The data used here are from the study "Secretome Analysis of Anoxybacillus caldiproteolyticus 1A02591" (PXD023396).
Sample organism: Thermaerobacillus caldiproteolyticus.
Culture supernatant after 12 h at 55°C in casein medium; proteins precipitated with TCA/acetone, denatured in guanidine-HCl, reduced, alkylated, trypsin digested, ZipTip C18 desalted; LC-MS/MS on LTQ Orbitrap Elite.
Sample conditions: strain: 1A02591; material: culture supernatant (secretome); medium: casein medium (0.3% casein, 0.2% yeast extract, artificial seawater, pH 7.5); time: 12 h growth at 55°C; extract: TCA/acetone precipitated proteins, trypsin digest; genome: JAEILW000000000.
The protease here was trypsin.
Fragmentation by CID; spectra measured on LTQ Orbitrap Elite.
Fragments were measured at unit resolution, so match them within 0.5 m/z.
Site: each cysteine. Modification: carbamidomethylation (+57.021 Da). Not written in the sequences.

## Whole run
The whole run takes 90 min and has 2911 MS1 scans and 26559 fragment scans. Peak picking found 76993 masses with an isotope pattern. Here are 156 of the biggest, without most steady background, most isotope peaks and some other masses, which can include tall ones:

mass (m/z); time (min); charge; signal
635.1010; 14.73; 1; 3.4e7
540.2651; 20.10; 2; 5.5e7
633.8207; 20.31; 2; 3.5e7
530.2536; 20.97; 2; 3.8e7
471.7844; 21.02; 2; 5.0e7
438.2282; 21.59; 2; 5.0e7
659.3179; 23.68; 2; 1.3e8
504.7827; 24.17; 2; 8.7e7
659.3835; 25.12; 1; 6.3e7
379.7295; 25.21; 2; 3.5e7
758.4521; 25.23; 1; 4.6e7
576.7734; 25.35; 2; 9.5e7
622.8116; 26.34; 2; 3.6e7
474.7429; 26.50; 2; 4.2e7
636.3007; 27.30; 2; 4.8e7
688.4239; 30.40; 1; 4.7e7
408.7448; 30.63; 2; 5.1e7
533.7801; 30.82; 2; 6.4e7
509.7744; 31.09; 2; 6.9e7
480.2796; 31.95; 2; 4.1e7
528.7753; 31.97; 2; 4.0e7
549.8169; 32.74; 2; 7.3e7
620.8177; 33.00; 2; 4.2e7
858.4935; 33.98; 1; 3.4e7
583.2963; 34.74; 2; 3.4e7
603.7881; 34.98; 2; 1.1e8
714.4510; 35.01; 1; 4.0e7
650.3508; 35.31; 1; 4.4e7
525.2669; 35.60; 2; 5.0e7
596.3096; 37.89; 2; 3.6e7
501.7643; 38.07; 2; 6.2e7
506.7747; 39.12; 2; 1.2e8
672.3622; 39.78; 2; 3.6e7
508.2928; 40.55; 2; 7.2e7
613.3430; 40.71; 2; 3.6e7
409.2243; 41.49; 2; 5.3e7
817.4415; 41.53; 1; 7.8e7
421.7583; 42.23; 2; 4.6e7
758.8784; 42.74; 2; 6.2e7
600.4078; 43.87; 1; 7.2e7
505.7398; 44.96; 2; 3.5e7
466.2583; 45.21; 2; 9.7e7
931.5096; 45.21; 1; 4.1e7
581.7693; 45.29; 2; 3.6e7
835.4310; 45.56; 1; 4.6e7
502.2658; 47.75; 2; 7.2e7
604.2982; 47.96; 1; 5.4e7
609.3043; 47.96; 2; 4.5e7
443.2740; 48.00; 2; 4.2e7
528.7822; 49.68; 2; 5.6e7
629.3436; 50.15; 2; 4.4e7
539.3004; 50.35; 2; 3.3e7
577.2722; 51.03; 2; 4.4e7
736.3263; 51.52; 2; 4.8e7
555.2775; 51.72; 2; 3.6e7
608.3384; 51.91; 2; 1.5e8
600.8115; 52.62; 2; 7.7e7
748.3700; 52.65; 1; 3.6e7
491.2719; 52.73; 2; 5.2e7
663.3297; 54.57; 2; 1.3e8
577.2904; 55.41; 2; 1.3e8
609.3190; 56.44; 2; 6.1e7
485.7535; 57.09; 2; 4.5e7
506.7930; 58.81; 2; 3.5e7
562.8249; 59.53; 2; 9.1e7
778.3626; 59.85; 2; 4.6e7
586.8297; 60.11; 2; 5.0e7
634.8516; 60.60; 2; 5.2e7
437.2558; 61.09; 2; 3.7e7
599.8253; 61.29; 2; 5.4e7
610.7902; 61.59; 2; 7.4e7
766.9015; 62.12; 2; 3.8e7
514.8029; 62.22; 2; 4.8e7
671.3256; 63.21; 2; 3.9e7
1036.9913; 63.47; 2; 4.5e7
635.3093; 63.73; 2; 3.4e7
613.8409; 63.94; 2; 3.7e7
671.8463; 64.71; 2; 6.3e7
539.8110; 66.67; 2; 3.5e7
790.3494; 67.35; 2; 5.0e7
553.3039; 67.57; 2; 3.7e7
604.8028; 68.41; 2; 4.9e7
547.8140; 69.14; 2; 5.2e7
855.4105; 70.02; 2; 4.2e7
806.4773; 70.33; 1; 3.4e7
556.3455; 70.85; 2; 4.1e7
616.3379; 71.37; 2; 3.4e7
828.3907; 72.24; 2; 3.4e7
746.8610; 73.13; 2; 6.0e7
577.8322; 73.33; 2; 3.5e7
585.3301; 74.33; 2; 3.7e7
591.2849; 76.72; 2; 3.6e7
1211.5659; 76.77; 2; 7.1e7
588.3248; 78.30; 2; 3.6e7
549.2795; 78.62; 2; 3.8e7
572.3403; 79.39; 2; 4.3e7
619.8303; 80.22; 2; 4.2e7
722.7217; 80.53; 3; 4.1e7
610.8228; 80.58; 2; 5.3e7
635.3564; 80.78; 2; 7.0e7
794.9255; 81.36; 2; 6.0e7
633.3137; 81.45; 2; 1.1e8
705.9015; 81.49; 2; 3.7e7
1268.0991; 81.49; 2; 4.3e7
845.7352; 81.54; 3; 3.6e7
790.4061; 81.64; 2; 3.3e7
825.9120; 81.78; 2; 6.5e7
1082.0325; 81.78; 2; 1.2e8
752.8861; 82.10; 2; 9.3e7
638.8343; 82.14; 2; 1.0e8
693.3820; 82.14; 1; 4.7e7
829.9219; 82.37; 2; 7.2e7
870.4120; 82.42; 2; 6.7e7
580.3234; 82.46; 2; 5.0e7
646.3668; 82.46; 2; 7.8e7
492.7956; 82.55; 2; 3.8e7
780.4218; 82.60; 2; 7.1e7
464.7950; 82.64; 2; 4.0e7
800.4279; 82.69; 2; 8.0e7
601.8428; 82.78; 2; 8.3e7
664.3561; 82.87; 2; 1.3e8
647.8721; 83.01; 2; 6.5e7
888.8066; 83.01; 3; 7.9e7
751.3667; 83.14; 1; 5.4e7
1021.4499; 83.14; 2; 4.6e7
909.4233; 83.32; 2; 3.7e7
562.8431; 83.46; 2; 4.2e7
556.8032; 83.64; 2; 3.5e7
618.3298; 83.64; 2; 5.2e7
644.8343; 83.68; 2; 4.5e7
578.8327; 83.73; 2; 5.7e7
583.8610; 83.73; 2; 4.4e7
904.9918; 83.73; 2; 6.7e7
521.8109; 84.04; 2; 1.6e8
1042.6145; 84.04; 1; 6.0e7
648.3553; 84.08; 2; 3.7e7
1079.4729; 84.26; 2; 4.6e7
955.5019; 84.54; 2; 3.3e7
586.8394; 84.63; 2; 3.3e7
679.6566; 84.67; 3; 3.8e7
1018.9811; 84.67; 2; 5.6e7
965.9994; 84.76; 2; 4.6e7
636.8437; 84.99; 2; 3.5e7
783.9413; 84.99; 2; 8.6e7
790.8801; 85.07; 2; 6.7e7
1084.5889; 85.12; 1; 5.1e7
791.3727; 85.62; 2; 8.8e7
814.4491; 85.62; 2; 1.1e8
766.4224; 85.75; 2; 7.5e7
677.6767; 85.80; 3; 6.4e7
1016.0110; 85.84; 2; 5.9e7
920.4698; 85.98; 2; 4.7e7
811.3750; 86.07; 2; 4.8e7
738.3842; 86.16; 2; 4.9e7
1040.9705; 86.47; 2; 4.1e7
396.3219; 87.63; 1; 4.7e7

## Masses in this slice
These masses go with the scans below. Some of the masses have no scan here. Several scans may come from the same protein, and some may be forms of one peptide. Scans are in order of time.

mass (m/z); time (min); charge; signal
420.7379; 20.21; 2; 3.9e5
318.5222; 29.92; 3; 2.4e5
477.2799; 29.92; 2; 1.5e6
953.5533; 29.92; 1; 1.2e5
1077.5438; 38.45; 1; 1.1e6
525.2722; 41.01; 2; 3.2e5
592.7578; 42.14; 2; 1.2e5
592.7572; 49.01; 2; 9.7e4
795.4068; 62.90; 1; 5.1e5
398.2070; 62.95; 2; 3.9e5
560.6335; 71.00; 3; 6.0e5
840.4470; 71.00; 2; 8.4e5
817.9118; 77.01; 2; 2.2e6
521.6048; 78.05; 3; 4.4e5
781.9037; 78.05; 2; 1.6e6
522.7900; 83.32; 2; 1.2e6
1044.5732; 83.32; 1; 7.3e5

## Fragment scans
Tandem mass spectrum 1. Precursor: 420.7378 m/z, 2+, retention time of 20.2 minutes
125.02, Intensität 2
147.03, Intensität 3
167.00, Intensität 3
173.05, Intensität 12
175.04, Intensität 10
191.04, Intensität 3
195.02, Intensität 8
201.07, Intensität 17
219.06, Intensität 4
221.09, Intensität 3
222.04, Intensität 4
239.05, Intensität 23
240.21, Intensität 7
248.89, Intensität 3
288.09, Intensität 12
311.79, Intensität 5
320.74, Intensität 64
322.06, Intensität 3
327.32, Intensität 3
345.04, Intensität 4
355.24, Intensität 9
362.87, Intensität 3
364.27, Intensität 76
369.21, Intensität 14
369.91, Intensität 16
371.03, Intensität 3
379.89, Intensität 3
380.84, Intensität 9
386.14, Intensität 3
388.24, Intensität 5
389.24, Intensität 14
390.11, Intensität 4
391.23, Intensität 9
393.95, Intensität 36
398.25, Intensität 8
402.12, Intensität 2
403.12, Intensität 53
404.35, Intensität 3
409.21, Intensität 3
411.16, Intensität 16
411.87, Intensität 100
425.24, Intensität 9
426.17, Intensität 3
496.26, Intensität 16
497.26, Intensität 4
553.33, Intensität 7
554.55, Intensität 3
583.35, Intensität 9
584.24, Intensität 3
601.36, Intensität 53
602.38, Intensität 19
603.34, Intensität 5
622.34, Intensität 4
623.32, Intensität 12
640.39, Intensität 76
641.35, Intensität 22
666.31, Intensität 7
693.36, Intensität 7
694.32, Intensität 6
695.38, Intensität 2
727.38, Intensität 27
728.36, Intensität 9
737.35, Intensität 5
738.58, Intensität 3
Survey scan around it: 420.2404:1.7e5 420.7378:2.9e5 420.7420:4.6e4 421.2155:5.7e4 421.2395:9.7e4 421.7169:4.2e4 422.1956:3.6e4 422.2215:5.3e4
Annotated peaks:
y1+	175.04
y2+	288.09
y3+	425.24
y4+	496.26
y5+	583.35
y6+	640.39
y6++	320.74
y7+	727.38
y7++	364.27
b2+	201.07
b6+	553.33
b7+	666.31
y6-H2O+	622.34
y6-NH3+	623.32
b5-H2O+	398.25
a2+	173.05
a5+	388.24
p-H2O++	411.87
y3+ iso1	426.17
y4+ iso1	497.26
y5+ iso1	584.24
y6+ iso1	641.35
y7+ iso1	728.36
Proposed peptide: LSGSAHLR, 99%
Protein: Nucleotidyltransferase-like domain-containing protein (HNR31_003364, A0A7W0BZ98, Thermaerobacillus caldiproteolyticus)

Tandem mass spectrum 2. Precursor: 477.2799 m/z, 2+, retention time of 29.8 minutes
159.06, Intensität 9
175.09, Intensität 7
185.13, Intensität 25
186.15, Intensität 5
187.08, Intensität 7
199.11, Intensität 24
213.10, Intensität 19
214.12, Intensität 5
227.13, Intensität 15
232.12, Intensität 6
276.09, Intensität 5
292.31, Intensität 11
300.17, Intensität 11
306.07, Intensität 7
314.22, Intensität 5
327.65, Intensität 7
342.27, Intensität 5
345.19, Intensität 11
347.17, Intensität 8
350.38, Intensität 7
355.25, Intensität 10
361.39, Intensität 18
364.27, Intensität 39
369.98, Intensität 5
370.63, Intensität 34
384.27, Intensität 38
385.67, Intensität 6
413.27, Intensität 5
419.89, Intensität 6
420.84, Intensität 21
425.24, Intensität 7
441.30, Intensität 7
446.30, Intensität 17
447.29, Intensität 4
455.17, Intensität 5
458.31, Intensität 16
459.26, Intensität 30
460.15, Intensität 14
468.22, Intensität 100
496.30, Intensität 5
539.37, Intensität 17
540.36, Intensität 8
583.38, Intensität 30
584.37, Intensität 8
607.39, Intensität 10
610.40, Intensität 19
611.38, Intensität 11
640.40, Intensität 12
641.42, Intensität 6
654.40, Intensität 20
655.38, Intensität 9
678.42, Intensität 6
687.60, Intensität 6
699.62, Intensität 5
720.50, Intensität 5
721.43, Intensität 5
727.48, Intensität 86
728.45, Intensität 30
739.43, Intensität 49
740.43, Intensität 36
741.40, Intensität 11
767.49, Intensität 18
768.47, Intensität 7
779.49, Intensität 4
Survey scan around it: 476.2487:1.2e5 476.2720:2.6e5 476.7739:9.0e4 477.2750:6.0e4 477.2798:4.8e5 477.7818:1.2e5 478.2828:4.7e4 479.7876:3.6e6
Against scan 1, this peptide measures about 113.08 Da heavier. Shared peaks include scan 1's y1+, y3+, y4+, y5+, y6+, y7+ and y7++. Moved by the same mass: scan 1's b2+ to 314.22 (b3+ here), b7+ to 779.49 (b8+ here).
Annotated peaks:
y1+	175.09
y3+	425.24
y4+	496.30
y5+	583.38
y5++	292.31
y6+	640.40
y7+	727.48
y7++	364.27
y8++	420.84
b2+	227.13
b3+	314.22
b5+	458.31
b8+	779.49
p-H2O++	468.22
y5+ iso1	584.37
y6+ iso1	641.42
y7+ iso1	728.45
Proposed peptide: ILSGSAHLR, 98%
Protein: Nucleotidyltransferase-like domain-containing protein (HNR31_003364, A0A7W0BZ98, Thermaerobacillus caldiproteolyticus)

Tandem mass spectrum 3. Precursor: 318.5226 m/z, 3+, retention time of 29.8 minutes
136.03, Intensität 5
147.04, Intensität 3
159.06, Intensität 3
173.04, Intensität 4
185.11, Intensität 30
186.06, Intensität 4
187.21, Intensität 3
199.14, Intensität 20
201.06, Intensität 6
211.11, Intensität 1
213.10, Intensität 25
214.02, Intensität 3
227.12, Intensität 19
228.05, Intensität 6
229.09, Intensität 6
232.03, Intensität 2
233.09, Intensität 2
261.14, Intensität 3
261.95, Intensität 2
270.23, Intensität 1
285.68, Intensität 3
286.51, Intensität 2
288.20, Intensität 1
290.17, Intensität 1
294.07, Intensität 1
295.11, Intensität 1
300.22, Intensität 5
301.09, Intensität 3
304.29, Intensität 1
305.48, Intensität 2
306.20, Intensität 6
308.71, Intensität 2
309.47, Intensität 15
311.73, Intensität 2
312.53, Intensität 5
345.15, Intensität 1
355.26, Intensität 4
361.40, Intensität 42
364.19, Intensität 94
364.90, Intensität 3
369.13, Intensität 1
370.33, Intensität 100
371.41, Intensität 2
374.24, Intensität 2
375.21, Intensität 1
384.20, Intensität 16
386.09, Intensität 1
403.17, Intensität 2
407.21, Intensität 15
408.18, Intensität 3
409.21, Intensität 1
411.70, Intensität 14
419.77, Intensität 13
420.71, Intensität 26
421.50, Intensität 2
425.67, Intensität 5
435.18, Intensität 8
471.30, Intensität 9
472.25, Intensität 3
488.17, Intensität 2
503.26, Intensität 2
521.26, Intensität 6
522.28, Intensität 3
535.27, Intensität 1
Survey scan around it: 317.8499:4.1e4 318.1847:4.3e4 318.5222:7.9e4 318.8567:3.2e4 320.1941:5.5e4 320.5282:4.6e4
The same neutral mass as scan 2, in a different charge state and at about the same time. Recurring here: that scan's b2+, y7++ and y8++.
Annotated peaks:
y3++	213.10
y7++	364.19
y8++	420.71
b2+	227.12
y3-H2O+	407.21
y8-H2O++	411.70
a2+	199.14
y3-H2O+ iso1	408.18
Proposed peptide: ILSGSAHLR, 55%; or none of these, 45%
Protein: Nucleotidyltransferase-like domain-containing protein (HNR31_003364, A0A7W0BZ98, Thermaerobacillus caldiproteolyticus), if the peptide is right

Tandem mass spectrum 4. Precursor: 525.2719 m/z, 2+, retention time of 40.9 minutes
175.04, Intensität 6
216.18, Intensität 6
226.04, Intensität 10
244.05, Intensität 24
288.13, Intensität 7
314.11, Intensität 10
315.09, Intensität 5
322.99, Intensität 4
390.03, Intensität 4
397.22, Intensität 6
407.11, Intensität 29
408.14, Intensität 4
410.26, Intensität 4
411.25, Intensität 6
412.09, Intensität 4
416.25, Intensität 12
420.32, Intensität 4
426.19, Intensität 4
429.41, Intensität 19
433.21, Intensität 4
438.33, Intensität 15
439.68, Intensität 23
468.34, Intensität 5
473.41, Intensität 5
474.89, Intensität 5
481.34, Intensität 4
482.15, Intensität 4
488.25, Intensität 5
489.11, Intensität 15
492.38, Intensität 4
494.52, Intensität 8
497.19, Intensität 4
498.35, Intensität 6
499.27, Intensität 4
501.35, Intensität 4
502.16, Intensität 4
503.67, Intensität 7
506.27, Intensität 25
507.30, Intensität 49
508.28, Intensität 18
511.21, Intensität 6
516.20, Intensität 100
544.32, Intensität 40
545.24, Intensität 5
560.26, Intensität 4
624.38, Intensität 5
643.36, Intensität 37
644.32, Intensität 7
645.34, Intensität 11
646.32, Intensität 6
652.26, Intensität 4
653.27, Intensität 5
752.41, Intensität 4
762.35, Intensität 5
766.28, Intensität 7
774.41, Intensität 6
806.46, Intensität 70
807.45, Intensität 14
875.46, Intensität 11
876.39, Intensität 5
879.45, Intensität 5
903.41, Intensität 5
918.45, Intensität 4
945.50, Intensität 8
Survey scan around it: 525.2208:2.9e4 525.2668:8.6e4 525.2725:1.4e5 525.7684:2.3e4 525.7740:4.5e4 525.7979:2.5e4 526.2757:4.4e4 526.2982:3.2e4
Annotated peaks:
y1+	175.04
y2+	288.13
y3+	416.25
y4+	544.32
y5+	643.36
y6+	806.46
b2+	244.05
b3+	407.11
b4+	506.27
b6+	762.35
b7+	875.46
y7-NH3+	918.45
b2-H2O+	226.04
b3-NH3+	390.03
b4-H2O+	488.25
b4-NH3+	489.11
a2+	216.18
p-H2O++	516.20
b3+ iso1	408.14
y4+ iso1	545.24
y5+ iso1	644.32
y6+ iso1	807.45
b7+ iso1	876.39
Proposed peptide: NEYVQQLR, 99%
Protein: Nucleotidyltransferase-like domain-containing protein (HNR31_003364, A0A7W0BZ98, Thermaerobacillus caldiproteolyticus)

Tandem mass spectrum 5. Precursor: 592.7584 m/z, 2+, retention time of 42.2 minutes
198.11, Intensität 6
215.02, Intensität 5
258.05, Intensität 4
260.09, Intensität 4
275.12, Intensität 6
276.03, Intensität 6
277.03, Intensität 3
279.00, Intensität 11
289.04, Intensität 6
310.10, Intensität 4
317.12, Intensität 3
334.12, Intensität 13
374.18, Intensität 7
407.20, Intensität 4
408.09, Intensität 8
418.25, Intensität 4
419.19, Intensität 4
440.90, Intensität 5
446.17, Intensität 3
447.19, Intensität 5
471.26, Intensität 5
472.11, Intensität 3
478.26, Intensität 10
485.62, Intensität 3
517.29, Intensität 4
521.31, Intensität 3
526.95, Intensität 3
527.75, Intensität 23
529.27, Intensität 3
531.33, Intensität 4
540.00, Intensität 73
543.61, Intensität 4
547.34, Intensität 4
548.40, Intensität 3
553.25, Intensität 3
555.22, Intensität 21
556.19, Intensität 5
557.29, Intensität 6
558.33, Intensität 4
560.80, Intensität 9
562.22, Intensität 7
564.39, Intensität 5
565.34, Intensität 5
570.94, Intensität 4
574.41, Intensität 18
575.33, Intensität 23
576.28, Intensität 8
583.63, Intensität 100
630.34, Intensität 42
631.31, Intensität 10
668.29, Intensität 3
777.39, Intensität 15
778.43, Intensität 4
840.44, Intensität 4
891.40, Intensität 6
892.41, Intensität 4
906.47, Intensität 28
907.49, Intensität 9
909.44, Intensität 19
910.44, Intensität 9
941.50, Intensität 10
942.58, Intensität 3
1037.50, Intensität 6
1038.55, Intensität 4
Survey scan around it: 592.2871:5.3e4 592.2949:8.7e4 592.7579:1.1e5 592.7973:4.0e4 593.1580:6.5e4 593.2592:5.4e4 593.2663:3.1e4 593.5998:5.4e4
Annotated peaks:
y2+	276.03
y5+	630.34
y6+	777.39
y7+	906.47
y8+	1037.50
b2+	279.00
b3+	408.09
b4+	555.22
b7+	909.44
b7-H2O+	891.40
p-H2O++	583.63
b4+ iso1	556.19
y5+ iso1	631.31
y6+ iso1	778.43
y7+ iso1	907.49
b7+ iso1	910.44
y8+ iso1	1038.55
Proposed peptide: M(+15.99)MEFPQETR, 80%; or MM(+15.99)EFPQETR, 15%
Localization is not certain.
Protein: Nucleotidyltransferase-like domain-containing protein (HNR31_003364, A0A7W0BZ98, Thermaerobacillus caldiproteolyticus)

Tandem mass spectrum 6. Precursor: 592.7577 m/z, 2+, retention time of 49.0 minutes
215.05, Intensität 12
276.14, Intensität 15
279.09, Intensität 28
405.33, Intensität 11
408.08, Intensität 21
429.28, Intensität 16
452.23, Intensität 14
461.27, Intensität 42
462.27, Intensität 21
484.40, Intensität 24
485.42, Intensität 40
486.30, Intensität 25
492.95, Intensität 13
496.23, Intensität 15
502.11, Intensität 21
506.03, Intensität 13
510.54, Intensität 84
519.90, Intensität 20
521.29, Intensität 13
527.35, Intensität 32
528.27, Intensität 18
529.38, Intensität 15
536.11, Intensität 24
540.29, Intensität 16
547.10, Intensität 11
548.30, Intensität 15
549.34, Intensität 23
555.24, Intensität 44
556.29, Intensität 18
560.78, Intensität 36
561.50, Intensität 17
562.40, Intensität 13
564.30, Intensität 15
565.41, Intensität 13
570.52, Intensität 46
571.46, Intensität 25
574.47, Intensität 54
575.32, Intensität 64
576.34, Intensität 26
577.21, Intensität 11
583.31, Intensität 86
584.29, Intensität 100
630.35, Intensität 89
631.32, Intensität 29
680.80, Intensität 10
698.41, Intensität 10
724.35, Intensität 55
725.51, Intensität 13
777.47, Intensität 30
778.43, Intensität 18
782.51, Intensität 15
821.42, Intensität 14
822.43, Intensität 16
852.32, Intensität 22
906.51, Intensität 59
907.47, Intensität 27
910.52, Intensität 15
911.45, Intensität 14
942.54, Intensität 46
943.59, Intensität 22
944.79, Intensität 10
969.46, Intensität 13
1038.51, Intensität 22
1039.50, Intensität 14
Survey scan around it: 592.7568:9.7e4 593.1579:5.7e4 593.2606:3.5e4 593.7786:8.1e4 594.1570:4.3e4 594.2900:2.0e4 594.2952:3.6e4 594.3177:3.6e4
Annotated peaks:
y2+	276.14
y3+	405.33
y5+	630.35
y6+	777.47
y7+	906.51
y8++	527.35
b2+	279.09
b3+	408.08
b4+	555.24
p-H2O++	583.31
b4+ iso1	556.29
y5+ iso1	631.32
y6+ iso1	778.43
y7+ iso1	907.47
Proposed peptide: MM(+15.99)EFPQETR, 70%; or M(+15.99)MEFPQETR, 30%
Localization is not certain.
Protein: Nucleotidyltransferase-like domain-containing protein (HNR31_003364, A0A7W0BZ98, Thermaerobacillus caldiproteolyticus)

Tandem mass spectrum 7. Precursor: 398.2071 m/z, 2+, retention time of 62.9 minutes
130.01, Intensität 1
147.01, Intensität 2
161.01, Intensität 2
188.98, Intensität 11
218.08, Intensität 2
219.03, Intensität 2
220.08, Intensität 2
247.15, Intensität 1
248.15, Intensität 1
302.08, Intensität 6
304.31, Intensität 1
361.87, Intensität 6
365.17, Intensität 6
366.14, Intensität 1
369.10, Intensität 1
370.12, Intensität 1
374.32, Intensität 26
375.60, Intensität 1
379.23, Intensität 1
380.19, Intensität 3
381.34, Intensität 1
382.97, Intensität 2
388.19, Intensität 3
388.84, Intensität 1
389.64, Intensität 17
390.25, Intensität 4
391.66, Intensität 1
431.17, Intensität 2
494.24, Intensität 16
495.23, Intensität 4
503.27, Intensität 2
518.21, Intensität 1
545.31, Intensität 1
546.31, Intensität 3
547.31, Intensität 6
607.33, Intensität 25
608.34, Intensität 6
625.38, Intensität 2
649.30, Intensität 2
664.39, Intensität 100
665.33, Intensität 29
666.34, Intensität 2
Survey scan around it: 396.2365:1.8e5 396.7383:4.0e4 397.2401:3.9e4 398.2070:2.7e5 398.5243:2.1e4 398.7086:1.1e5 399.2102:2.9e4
Annotated peaks:
y3+	365.17
y4+	494.24
y5+	607.33
y6+	664.39
b2+	188.98
b3+	302.08
b4+	431.17
b6+	649.30
a2+	161.01
y3+ iso1	366.14
y4+ iso1	495.23
y5+ iso1	608.34
y6+ iso1	665.33
Proposed peptide: MGLEFAK, 99%
Protein: Nucleotidyltransferase-like domain-containing protein (HNR31_003364, A0A7W0BZ98, Thermaerobacillus caldiproteolyticus)

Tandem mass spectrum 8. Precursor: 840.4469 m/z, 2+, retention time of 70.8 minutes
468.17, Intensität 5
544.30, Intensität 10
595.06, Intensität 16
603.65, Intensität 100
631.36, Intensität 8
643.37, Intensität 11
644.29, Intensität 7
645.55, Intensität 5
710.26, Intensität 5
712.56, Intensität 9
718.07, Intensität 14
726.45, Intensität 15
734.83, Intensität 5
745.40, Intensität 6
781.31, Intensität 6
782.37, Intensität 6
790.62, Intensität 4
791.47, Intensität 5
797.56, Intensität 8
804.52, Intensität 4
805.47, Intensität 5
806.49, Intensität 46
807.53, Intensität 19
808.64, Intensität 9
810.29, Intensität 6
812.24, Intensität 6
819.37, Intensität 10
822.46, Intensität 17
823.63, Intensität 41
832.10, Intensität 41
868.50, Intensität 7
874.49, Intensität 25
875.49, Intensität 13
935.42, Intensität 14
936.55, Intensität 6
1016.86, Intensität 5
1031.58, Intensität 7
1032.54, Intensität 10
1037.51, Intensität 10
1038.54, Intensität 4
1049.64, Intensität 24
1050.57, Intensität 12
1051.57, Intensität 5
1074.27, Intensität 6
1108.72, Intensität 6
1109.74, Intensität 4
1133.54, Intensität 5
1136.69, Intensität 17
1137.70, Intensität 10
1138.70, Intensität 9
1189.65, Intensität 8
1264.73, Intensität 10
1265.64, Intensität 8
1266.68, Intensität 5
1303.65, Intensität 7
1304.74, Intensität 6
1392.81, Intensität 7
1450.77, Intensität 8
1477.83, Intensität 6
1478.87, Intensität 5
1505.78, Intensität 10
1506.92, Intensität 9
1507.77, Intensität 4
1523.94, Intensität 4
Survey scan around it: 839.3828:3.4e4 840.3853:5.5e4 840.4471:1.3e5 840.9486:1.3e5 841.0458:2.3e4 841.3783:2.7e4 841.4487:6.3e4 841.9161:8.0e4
Relative to scan 4, the neutral mass is about 630.35 Da heavier. Recurring here: that scan's y4+, y5+ and y6+. Shifted by that mass: that scan's b2+ to 874.49 (b7+ here), b3+ to 1037.51 (b8+ here), b4+ to 1136.69 (b9+ here), b6+ to 1392.81 (b11+ here), b7+ to 1505.78 (b12+ here).
Annotated peaks:
y4+	544.30
y5+	643.37
y6+	806.49
y7+	935.42
y7++	468.17
y8+	1049.64
y9++	603.65
b5+	631.36
b6+	745.40
b7+	874.49
b8+	1037.51
b9+	1136.69
b10+	1264.73
b11+	1392.81
b12+	1505.78
y8-H2O+	1031.58
y8-NH3+	1032.54
y10-NH3+	1303.65
y11-NH3+	1450.77
a12+	1477.83
y6+ iso1	807.53
b7+ iso1	875.49
y7+ iso1	936.55
b8+ iso1	1038.54
y8+ iso1	1050.57
b9+ iso1	1137.70
b10+ iso1	1265.64
y10-NH3+ iso1	1304.74
b12+ iso1	1506.92
Proposed peptide: VLFDRNEYVQQLR, 99%
Protein: Nucleotidyltransferase-like domain-containing protein (HNR31_003364, A0A7W0BZ98, Thermaerobacillus caldiproteolyticus)

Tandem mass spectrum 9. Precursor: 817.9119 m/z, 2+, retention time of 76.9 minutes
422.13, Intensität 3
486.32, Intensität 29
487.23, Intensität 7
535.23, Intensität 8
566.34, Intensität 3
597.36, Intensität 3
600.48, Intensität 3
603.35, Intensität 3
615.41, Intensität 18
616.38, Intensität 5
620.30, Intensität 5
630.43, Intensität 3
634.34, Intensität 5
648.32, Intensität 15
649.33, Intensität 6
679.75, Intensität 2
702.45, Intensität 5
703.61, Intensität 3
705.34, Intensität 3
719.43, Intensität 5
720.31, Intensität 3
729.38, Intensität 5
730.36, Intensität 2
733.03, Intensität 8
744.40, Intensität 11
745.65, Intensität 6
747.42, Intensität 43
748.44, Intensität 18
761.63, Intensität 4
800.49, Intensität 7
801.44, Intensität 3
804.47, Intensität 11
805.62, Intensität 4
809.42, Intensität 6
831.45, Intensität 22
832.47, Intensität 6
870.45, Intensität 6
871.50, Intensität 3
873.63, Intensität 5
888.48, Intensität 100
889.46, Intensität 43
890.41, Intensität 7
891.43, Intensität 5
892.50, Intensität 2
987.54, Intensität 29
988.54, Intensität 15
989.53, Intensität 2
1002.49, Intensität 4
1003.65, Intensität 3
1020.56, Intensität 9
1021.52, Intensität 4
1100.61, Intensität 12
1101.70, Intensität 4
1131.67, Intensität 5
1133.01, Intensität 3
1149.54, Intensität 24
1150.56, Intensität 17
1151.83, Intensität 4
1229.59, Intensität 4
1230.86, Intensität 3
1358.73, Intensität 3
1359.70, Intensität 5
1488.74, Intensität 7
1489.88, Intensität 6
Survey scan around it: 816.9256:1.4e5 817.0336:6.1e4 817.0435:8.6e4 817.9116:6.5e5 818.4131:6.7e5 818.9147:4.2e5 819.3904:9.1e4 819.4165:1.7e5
Annotated peaks:
y4+	486.32
y5+	615.41
y6+	744.40
y7+	831.45
y8+	888.48
y9+	987.54
y10+	1100.61
y12+	1358.73
b4+	535.23
b5+	648.32
b6+	747.42
b7+	804.47
b8+	891.43
b9+	1020.56
b10+	1149.54
b12+	1359.70
b13+	1488.74
y5-H2O+	597.36
y8-H2O+	870.45
b5-H2O+	630.43
b6-H2O+	729.38
b9-H2O+	1002.49
b10-H2O+	1131.67
a5+	620.30
a6+	719.43
y4+ iso1	487.23
y5+ iso1	616.38
b5+ iso1	649.33
b6+ iso1	748.44
b7+ iso1	805.62
y7+ iso1	832.47
y8+ iso1	889.46
b8+ iso1	892.50
y9+ iso1	988.54
b9-H2O+ iso1	1003.65
b9+ iso1	1021.52
y10+ iso1	1101.70
b10+ iso1	1150.56
b13+ iso1	1489.88
Proposed peptide: LYEELVGSEEPLEK, 99%
Protein: Nucleotidyltransferase-like domain-containing protein (HNR31_003364, A0A7W0BZ98, Thermaerobacillus caldiproteolyticus)

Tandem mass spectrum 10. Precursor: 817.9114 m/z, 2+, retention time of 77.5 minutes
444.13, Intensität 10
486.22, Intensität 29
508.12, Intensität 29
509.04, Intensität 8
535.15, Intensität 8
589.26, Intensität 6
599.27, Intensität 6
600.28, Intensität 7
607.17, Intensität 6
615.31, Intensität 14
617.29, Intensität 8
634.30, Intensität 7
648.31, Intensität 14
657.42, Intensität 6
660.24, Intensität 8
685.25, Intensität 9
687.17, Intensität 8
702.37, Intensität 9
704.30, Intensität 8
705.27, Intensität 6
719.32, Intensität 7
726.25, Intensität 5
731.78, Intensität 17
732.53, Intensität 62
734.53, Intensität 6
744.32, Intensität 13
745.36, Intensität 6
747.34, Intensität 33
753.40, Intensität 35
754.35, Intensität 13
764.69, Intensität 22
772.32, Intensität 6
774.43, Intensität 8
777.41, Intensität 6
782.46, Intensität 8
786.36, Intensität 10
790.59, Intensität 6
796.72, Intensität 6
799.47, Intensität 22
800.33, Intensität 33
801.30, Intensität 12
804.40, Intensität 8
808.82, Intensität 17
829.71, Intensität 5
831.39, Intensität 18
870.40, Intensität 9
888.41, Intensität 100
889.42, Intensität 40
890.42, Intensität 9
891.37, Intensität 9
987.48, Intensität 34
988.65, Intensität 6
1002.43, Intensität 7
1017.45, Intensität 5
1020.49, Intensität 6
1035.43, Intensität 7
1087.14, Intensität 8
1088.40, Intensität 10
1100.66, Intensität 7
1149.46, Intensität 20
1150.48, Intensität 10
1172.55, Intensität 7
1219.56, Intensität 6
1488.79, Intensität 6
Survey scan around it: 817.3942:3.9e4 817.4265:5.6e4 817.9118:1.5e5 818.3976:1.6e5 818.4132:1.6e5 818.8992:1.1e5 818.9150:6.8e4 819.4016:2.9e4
Same precursor as scan 9. The peaks in common include scan 9's b13+, y4+, y5+, y6+, y7+, y8+, y9+ and y10+.
Annotated peaks:
y4+	486.22
y5+	615.31
y6+	744.32
y7+	831.39
y8+	888.41
y9+	987.48
y10+	1100.66
b4+	535.15
b5+	648.31
b6+	747.34
b7+	804.40
b9+	1020.49
b10+	1149.46
b13+	1488.79
y6-H2O+	726.25
y8-H2O+	870.40
b7-H2O+	786.36
b9-H2O+	1002.43
a6+	719.32
p-H2O++	808.82
y6+ iso1	745.36
y8+ iso1	889.42
y9+ iso1	988.65
b10+ iso1	1150.48
Proposed peptide: LYEELVGSEEPLEK, 99%
Protein: Nucleotidyltransferase-like domain-containing protein (HNR31_003364, A0A7W0BZ98, Thermaerobacillus caldiproteolyticus)

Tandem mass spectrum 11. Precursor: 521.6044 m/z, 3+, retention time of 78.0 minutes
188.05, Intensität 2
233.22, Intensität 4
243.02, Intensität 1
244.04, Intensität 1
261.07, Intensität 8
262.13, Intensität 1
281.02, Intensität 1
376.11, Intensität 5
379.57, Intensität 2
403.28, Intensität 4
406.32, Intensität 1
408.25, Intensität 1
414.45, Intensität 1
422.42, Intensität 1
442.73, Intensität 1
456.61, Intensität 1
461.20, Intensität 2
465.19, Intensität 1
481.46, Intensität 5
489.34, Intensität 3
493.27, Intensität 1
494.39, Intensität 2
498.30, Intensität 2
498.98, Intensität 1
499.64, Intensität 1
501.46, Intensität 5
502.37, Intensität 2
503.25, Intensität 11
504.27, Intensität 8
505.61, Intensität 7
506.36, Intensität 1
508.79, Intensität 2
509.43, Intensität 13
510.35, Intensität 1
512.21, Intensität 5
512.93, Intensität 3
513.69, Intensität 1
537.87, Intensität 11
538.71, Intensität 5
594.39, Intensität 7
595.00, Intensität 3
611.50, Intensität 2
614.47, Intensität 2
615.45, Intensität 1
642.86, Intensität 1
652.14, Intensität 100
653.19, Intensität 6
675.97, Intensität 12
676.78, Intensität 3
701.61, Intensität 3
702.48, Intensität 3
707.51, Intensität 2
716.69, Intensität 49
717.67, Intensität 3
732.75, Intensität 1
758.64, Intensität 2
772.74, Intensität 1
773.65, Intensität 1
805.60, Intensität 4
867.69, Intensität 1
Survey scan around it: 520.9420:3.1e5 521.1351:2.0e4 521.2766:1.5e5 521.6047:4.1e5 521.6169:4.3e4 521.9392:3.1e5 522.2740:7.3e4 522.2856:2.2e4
Annotated peaks:
y6+	805.60
y6++	403.28
y7++	481.46
y8++	537.87
y9++	594.39
y10++	652.14
y11++	716.69
b2+	261.07
b3+	376.11
b4+	489.34
a2+	233.22
Proposed peptide: MEDLLRPIYQER, 95%
Protein: Nucleotidyltransferase-like domain-containing protein (HNR31_003364, A0A7W0BZ98, Thermaerobacillus caldiproteolyticus)

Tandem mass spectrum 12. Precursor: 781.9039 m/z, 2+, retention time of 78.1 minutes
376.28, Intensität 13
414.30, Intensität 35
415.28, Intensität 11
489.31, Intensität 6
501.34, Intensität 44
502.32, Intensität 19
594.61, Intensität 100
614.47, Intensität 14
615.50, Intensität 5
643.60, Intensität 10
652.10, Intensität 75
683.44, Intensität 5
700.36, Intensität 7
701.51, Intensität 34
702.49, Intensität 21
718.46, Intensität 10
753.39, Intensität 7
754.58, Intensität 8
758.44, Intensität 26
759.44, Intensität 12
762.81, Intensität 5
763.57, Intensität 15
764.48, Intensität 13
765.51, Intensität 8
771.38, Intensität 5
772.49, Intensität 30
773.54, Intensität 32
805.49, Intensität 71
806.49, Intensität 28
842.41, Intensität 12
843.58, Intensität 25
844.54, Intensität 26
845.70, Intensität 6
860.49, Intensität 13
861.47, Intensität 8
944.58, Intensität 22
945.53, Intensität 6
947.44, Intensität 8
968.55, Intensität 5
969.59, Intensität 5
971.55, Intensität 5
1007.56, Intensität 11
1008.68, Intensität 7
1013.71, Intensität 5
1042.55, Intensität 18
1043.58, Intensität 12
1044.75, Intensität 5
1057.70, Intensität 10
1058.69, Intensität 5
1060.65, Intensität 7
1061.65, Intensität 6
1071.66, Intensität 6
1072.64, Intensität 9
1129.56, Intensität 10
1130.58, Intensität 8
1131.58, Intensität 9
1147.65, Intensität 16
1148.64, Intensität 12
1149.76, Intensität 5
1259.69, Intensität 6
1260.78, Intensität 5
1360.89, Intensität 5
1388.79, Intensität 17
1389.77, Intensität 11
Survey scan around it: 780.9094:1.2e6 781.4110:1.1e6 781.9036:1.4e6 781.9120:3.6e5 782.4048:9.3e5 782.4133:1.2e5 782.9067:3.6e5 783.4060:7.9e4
Same neutral mass as scan 11, at another charge and at about the same time. Shared peaks include scan 11's b3+, b4+, y6+, y9++ and y10++.
Annotated peaks:
y6+	805.49
y9++	594.61
y10++	652.10
b3+	376.28
b4+	489.31
b6+	758.44
b8+	968.55
b9+	1131.58
b10+	1259.69
b11+	1388.79
y3-H2O+	414.30
y7-NH3+	944.58
y8-NH3+	1057.70
a11+	1360.89
b6+ iso1	759.44
y6+ iso1	806.49
y7-NH3+ iso1	945.53
y8-NH3+ iso1	1058.69
b10+ iso1	1260.78
b11+ iso1	1389.77
Proposed peptide: MEDLLRPIYQER, 98%
Protein: Nucleotidyltransferase-like domain-containing protein (HNR31_003364, A0A7W0BZ98, Thermaerobacillus caldiproteolyticus)

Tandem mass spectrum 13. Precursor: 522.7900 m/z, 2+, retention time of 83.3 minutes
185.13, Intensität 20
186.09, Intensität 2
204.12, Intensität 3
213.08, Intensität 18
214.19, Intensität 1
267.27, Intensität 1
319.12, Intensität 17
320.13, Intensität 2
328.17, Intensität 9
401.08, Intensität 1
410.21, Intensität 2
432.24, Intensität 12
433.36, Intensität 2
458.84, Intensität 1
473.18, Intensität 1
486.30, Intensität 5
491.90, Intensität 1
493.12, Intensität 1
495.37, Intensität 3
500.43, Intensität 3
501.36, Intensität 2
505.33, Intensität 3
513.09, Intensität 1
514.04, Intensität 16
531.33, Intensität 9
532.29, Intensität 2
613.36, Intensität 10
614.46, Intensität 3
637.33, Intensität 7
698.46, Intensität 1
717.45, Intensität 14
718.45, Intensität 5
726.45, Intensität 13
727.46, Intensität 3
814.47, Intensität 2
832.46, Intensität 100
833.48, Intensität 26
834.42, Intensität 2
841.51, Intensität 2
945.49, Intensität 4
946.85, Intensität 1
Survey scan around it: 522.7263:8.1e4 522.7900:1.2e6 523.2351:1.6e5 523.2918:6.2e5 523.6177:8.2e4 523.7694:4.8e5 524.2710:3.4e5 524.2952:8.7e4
Annotated peaks:
y2+	204.12
y3+	319.12
y4+	432.24
y5+	531.33
y6+	717.45
y7+	832.46
y8+	945.49
b2+	213.08
b3+	328.17
b5+	613.36
b6+	726.45
a2+	185.13
a4+	486.30
p-H2O++	514.04
y4+ iso1	433.36
y5+ iso1	532.29
b5+ iso1	614.46
y6+ iso1	718.45
b6+ iso1	727.46
y7+ iso1	833.48
Proposed peptide: VIDWVLN(+0.98)GK, 99%
Protein: Nucleotidyltransferase-like domain-containing protein (HNR31_003364, A0A7W0BZ98, Thermaerobacillus caldiproteolyticus)

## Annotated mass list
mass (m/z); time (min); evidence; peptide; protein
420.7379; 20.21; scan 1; LSGSAHLR; Nucleotidyltransferase-like domain-containing protein (A0A7W0BZ98)
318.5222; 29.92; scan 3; ILSGSAHLR (uncertain); Nucleotidyltransferase-like domain-containing protein (A0A7W0BZ98), if the peptide is right
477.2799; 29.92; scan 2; ILSGSAHLR; Nucleotidyltransferase-like domain-containing protein (A0A7W0BZ98)
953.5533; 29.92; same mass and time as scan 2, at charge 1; ILSGSAHLR; Nucleotidyltransferase-like domain-containing protein (A0A7W0BZ98)
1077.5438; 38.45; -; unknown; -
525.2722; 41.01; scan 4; NEYVQQLR; Nucleotidyltransferase-like domain-containing protein (A0A7W0BZ98)
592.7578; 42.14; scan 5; M(+15.99)MEFPQETR (site uncertain); Nucleotidyltransferase-like domain-containing protein (A0A7W0BZ98)
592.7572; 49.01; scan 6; MM(+15.99)EFPQETR (site uncertain); Nucleotidyltransferase-like domain-containing protein (A0A7W0BZ98)
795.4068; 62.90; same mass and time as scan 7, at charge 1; MGLEFAK; Nucleotidyltransferase-like domain-containing protein (A0A7W0BZ98)
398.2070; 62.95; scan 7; MGLEFAK; Nucleotidyltransferase-like domain-containing protein (A0A7W0BZ98)
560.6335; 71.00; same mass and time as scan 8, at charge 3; VLFDRNEYVQQLR; Nucleotidyltransferase-like domain-containing protein (A0A7W0BZ98)
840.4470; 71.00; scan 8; VLFDRNEYVQQLR; Nucleotidyltransferase-like domain-containing protein (A0A7W0BZ98)
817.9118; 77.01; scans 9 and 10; LYEELVGSEEPLEK; Nucleotidyltransferase-like domain-containing protein (A0A7W0BZ98)
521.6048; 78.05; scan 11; MEDLLRPIYQER; Nucleotidyltransferase-like domain-containing protein (A0A7W0BZ98)
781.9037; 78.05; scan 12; MEDLLRPIYQER; Nucleotidyltransferase-like domain-containing protein (A0A7W0BZ98)
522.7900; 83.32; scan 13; VIDWVLN(+0.98)GK; Nucleotidyltransferase-like domain-containing protein (A0A7W0BZ98)
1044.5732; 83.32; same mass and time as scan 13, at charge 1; VIDWVLN(+0.98)GK; Nucleotidyltransferase-like domain-containing protein (A0A7W0BZ98)

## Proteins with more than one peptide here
- Scans 1, 2, 4, 5, 6, 7, 8, 9, 10, 11, 12 and 13: 9 peptides of Nucleotidyltransferase-like domain-containing protein (HNR31_003364, A0A7W0BZ98, Thermaerobacillus caldiproteolyticus). These scans cover residues 1-12, 86-107, 110-118, 122-128, 189-202 and 219-227 of its 291 residues. Scan 3 may belong here too.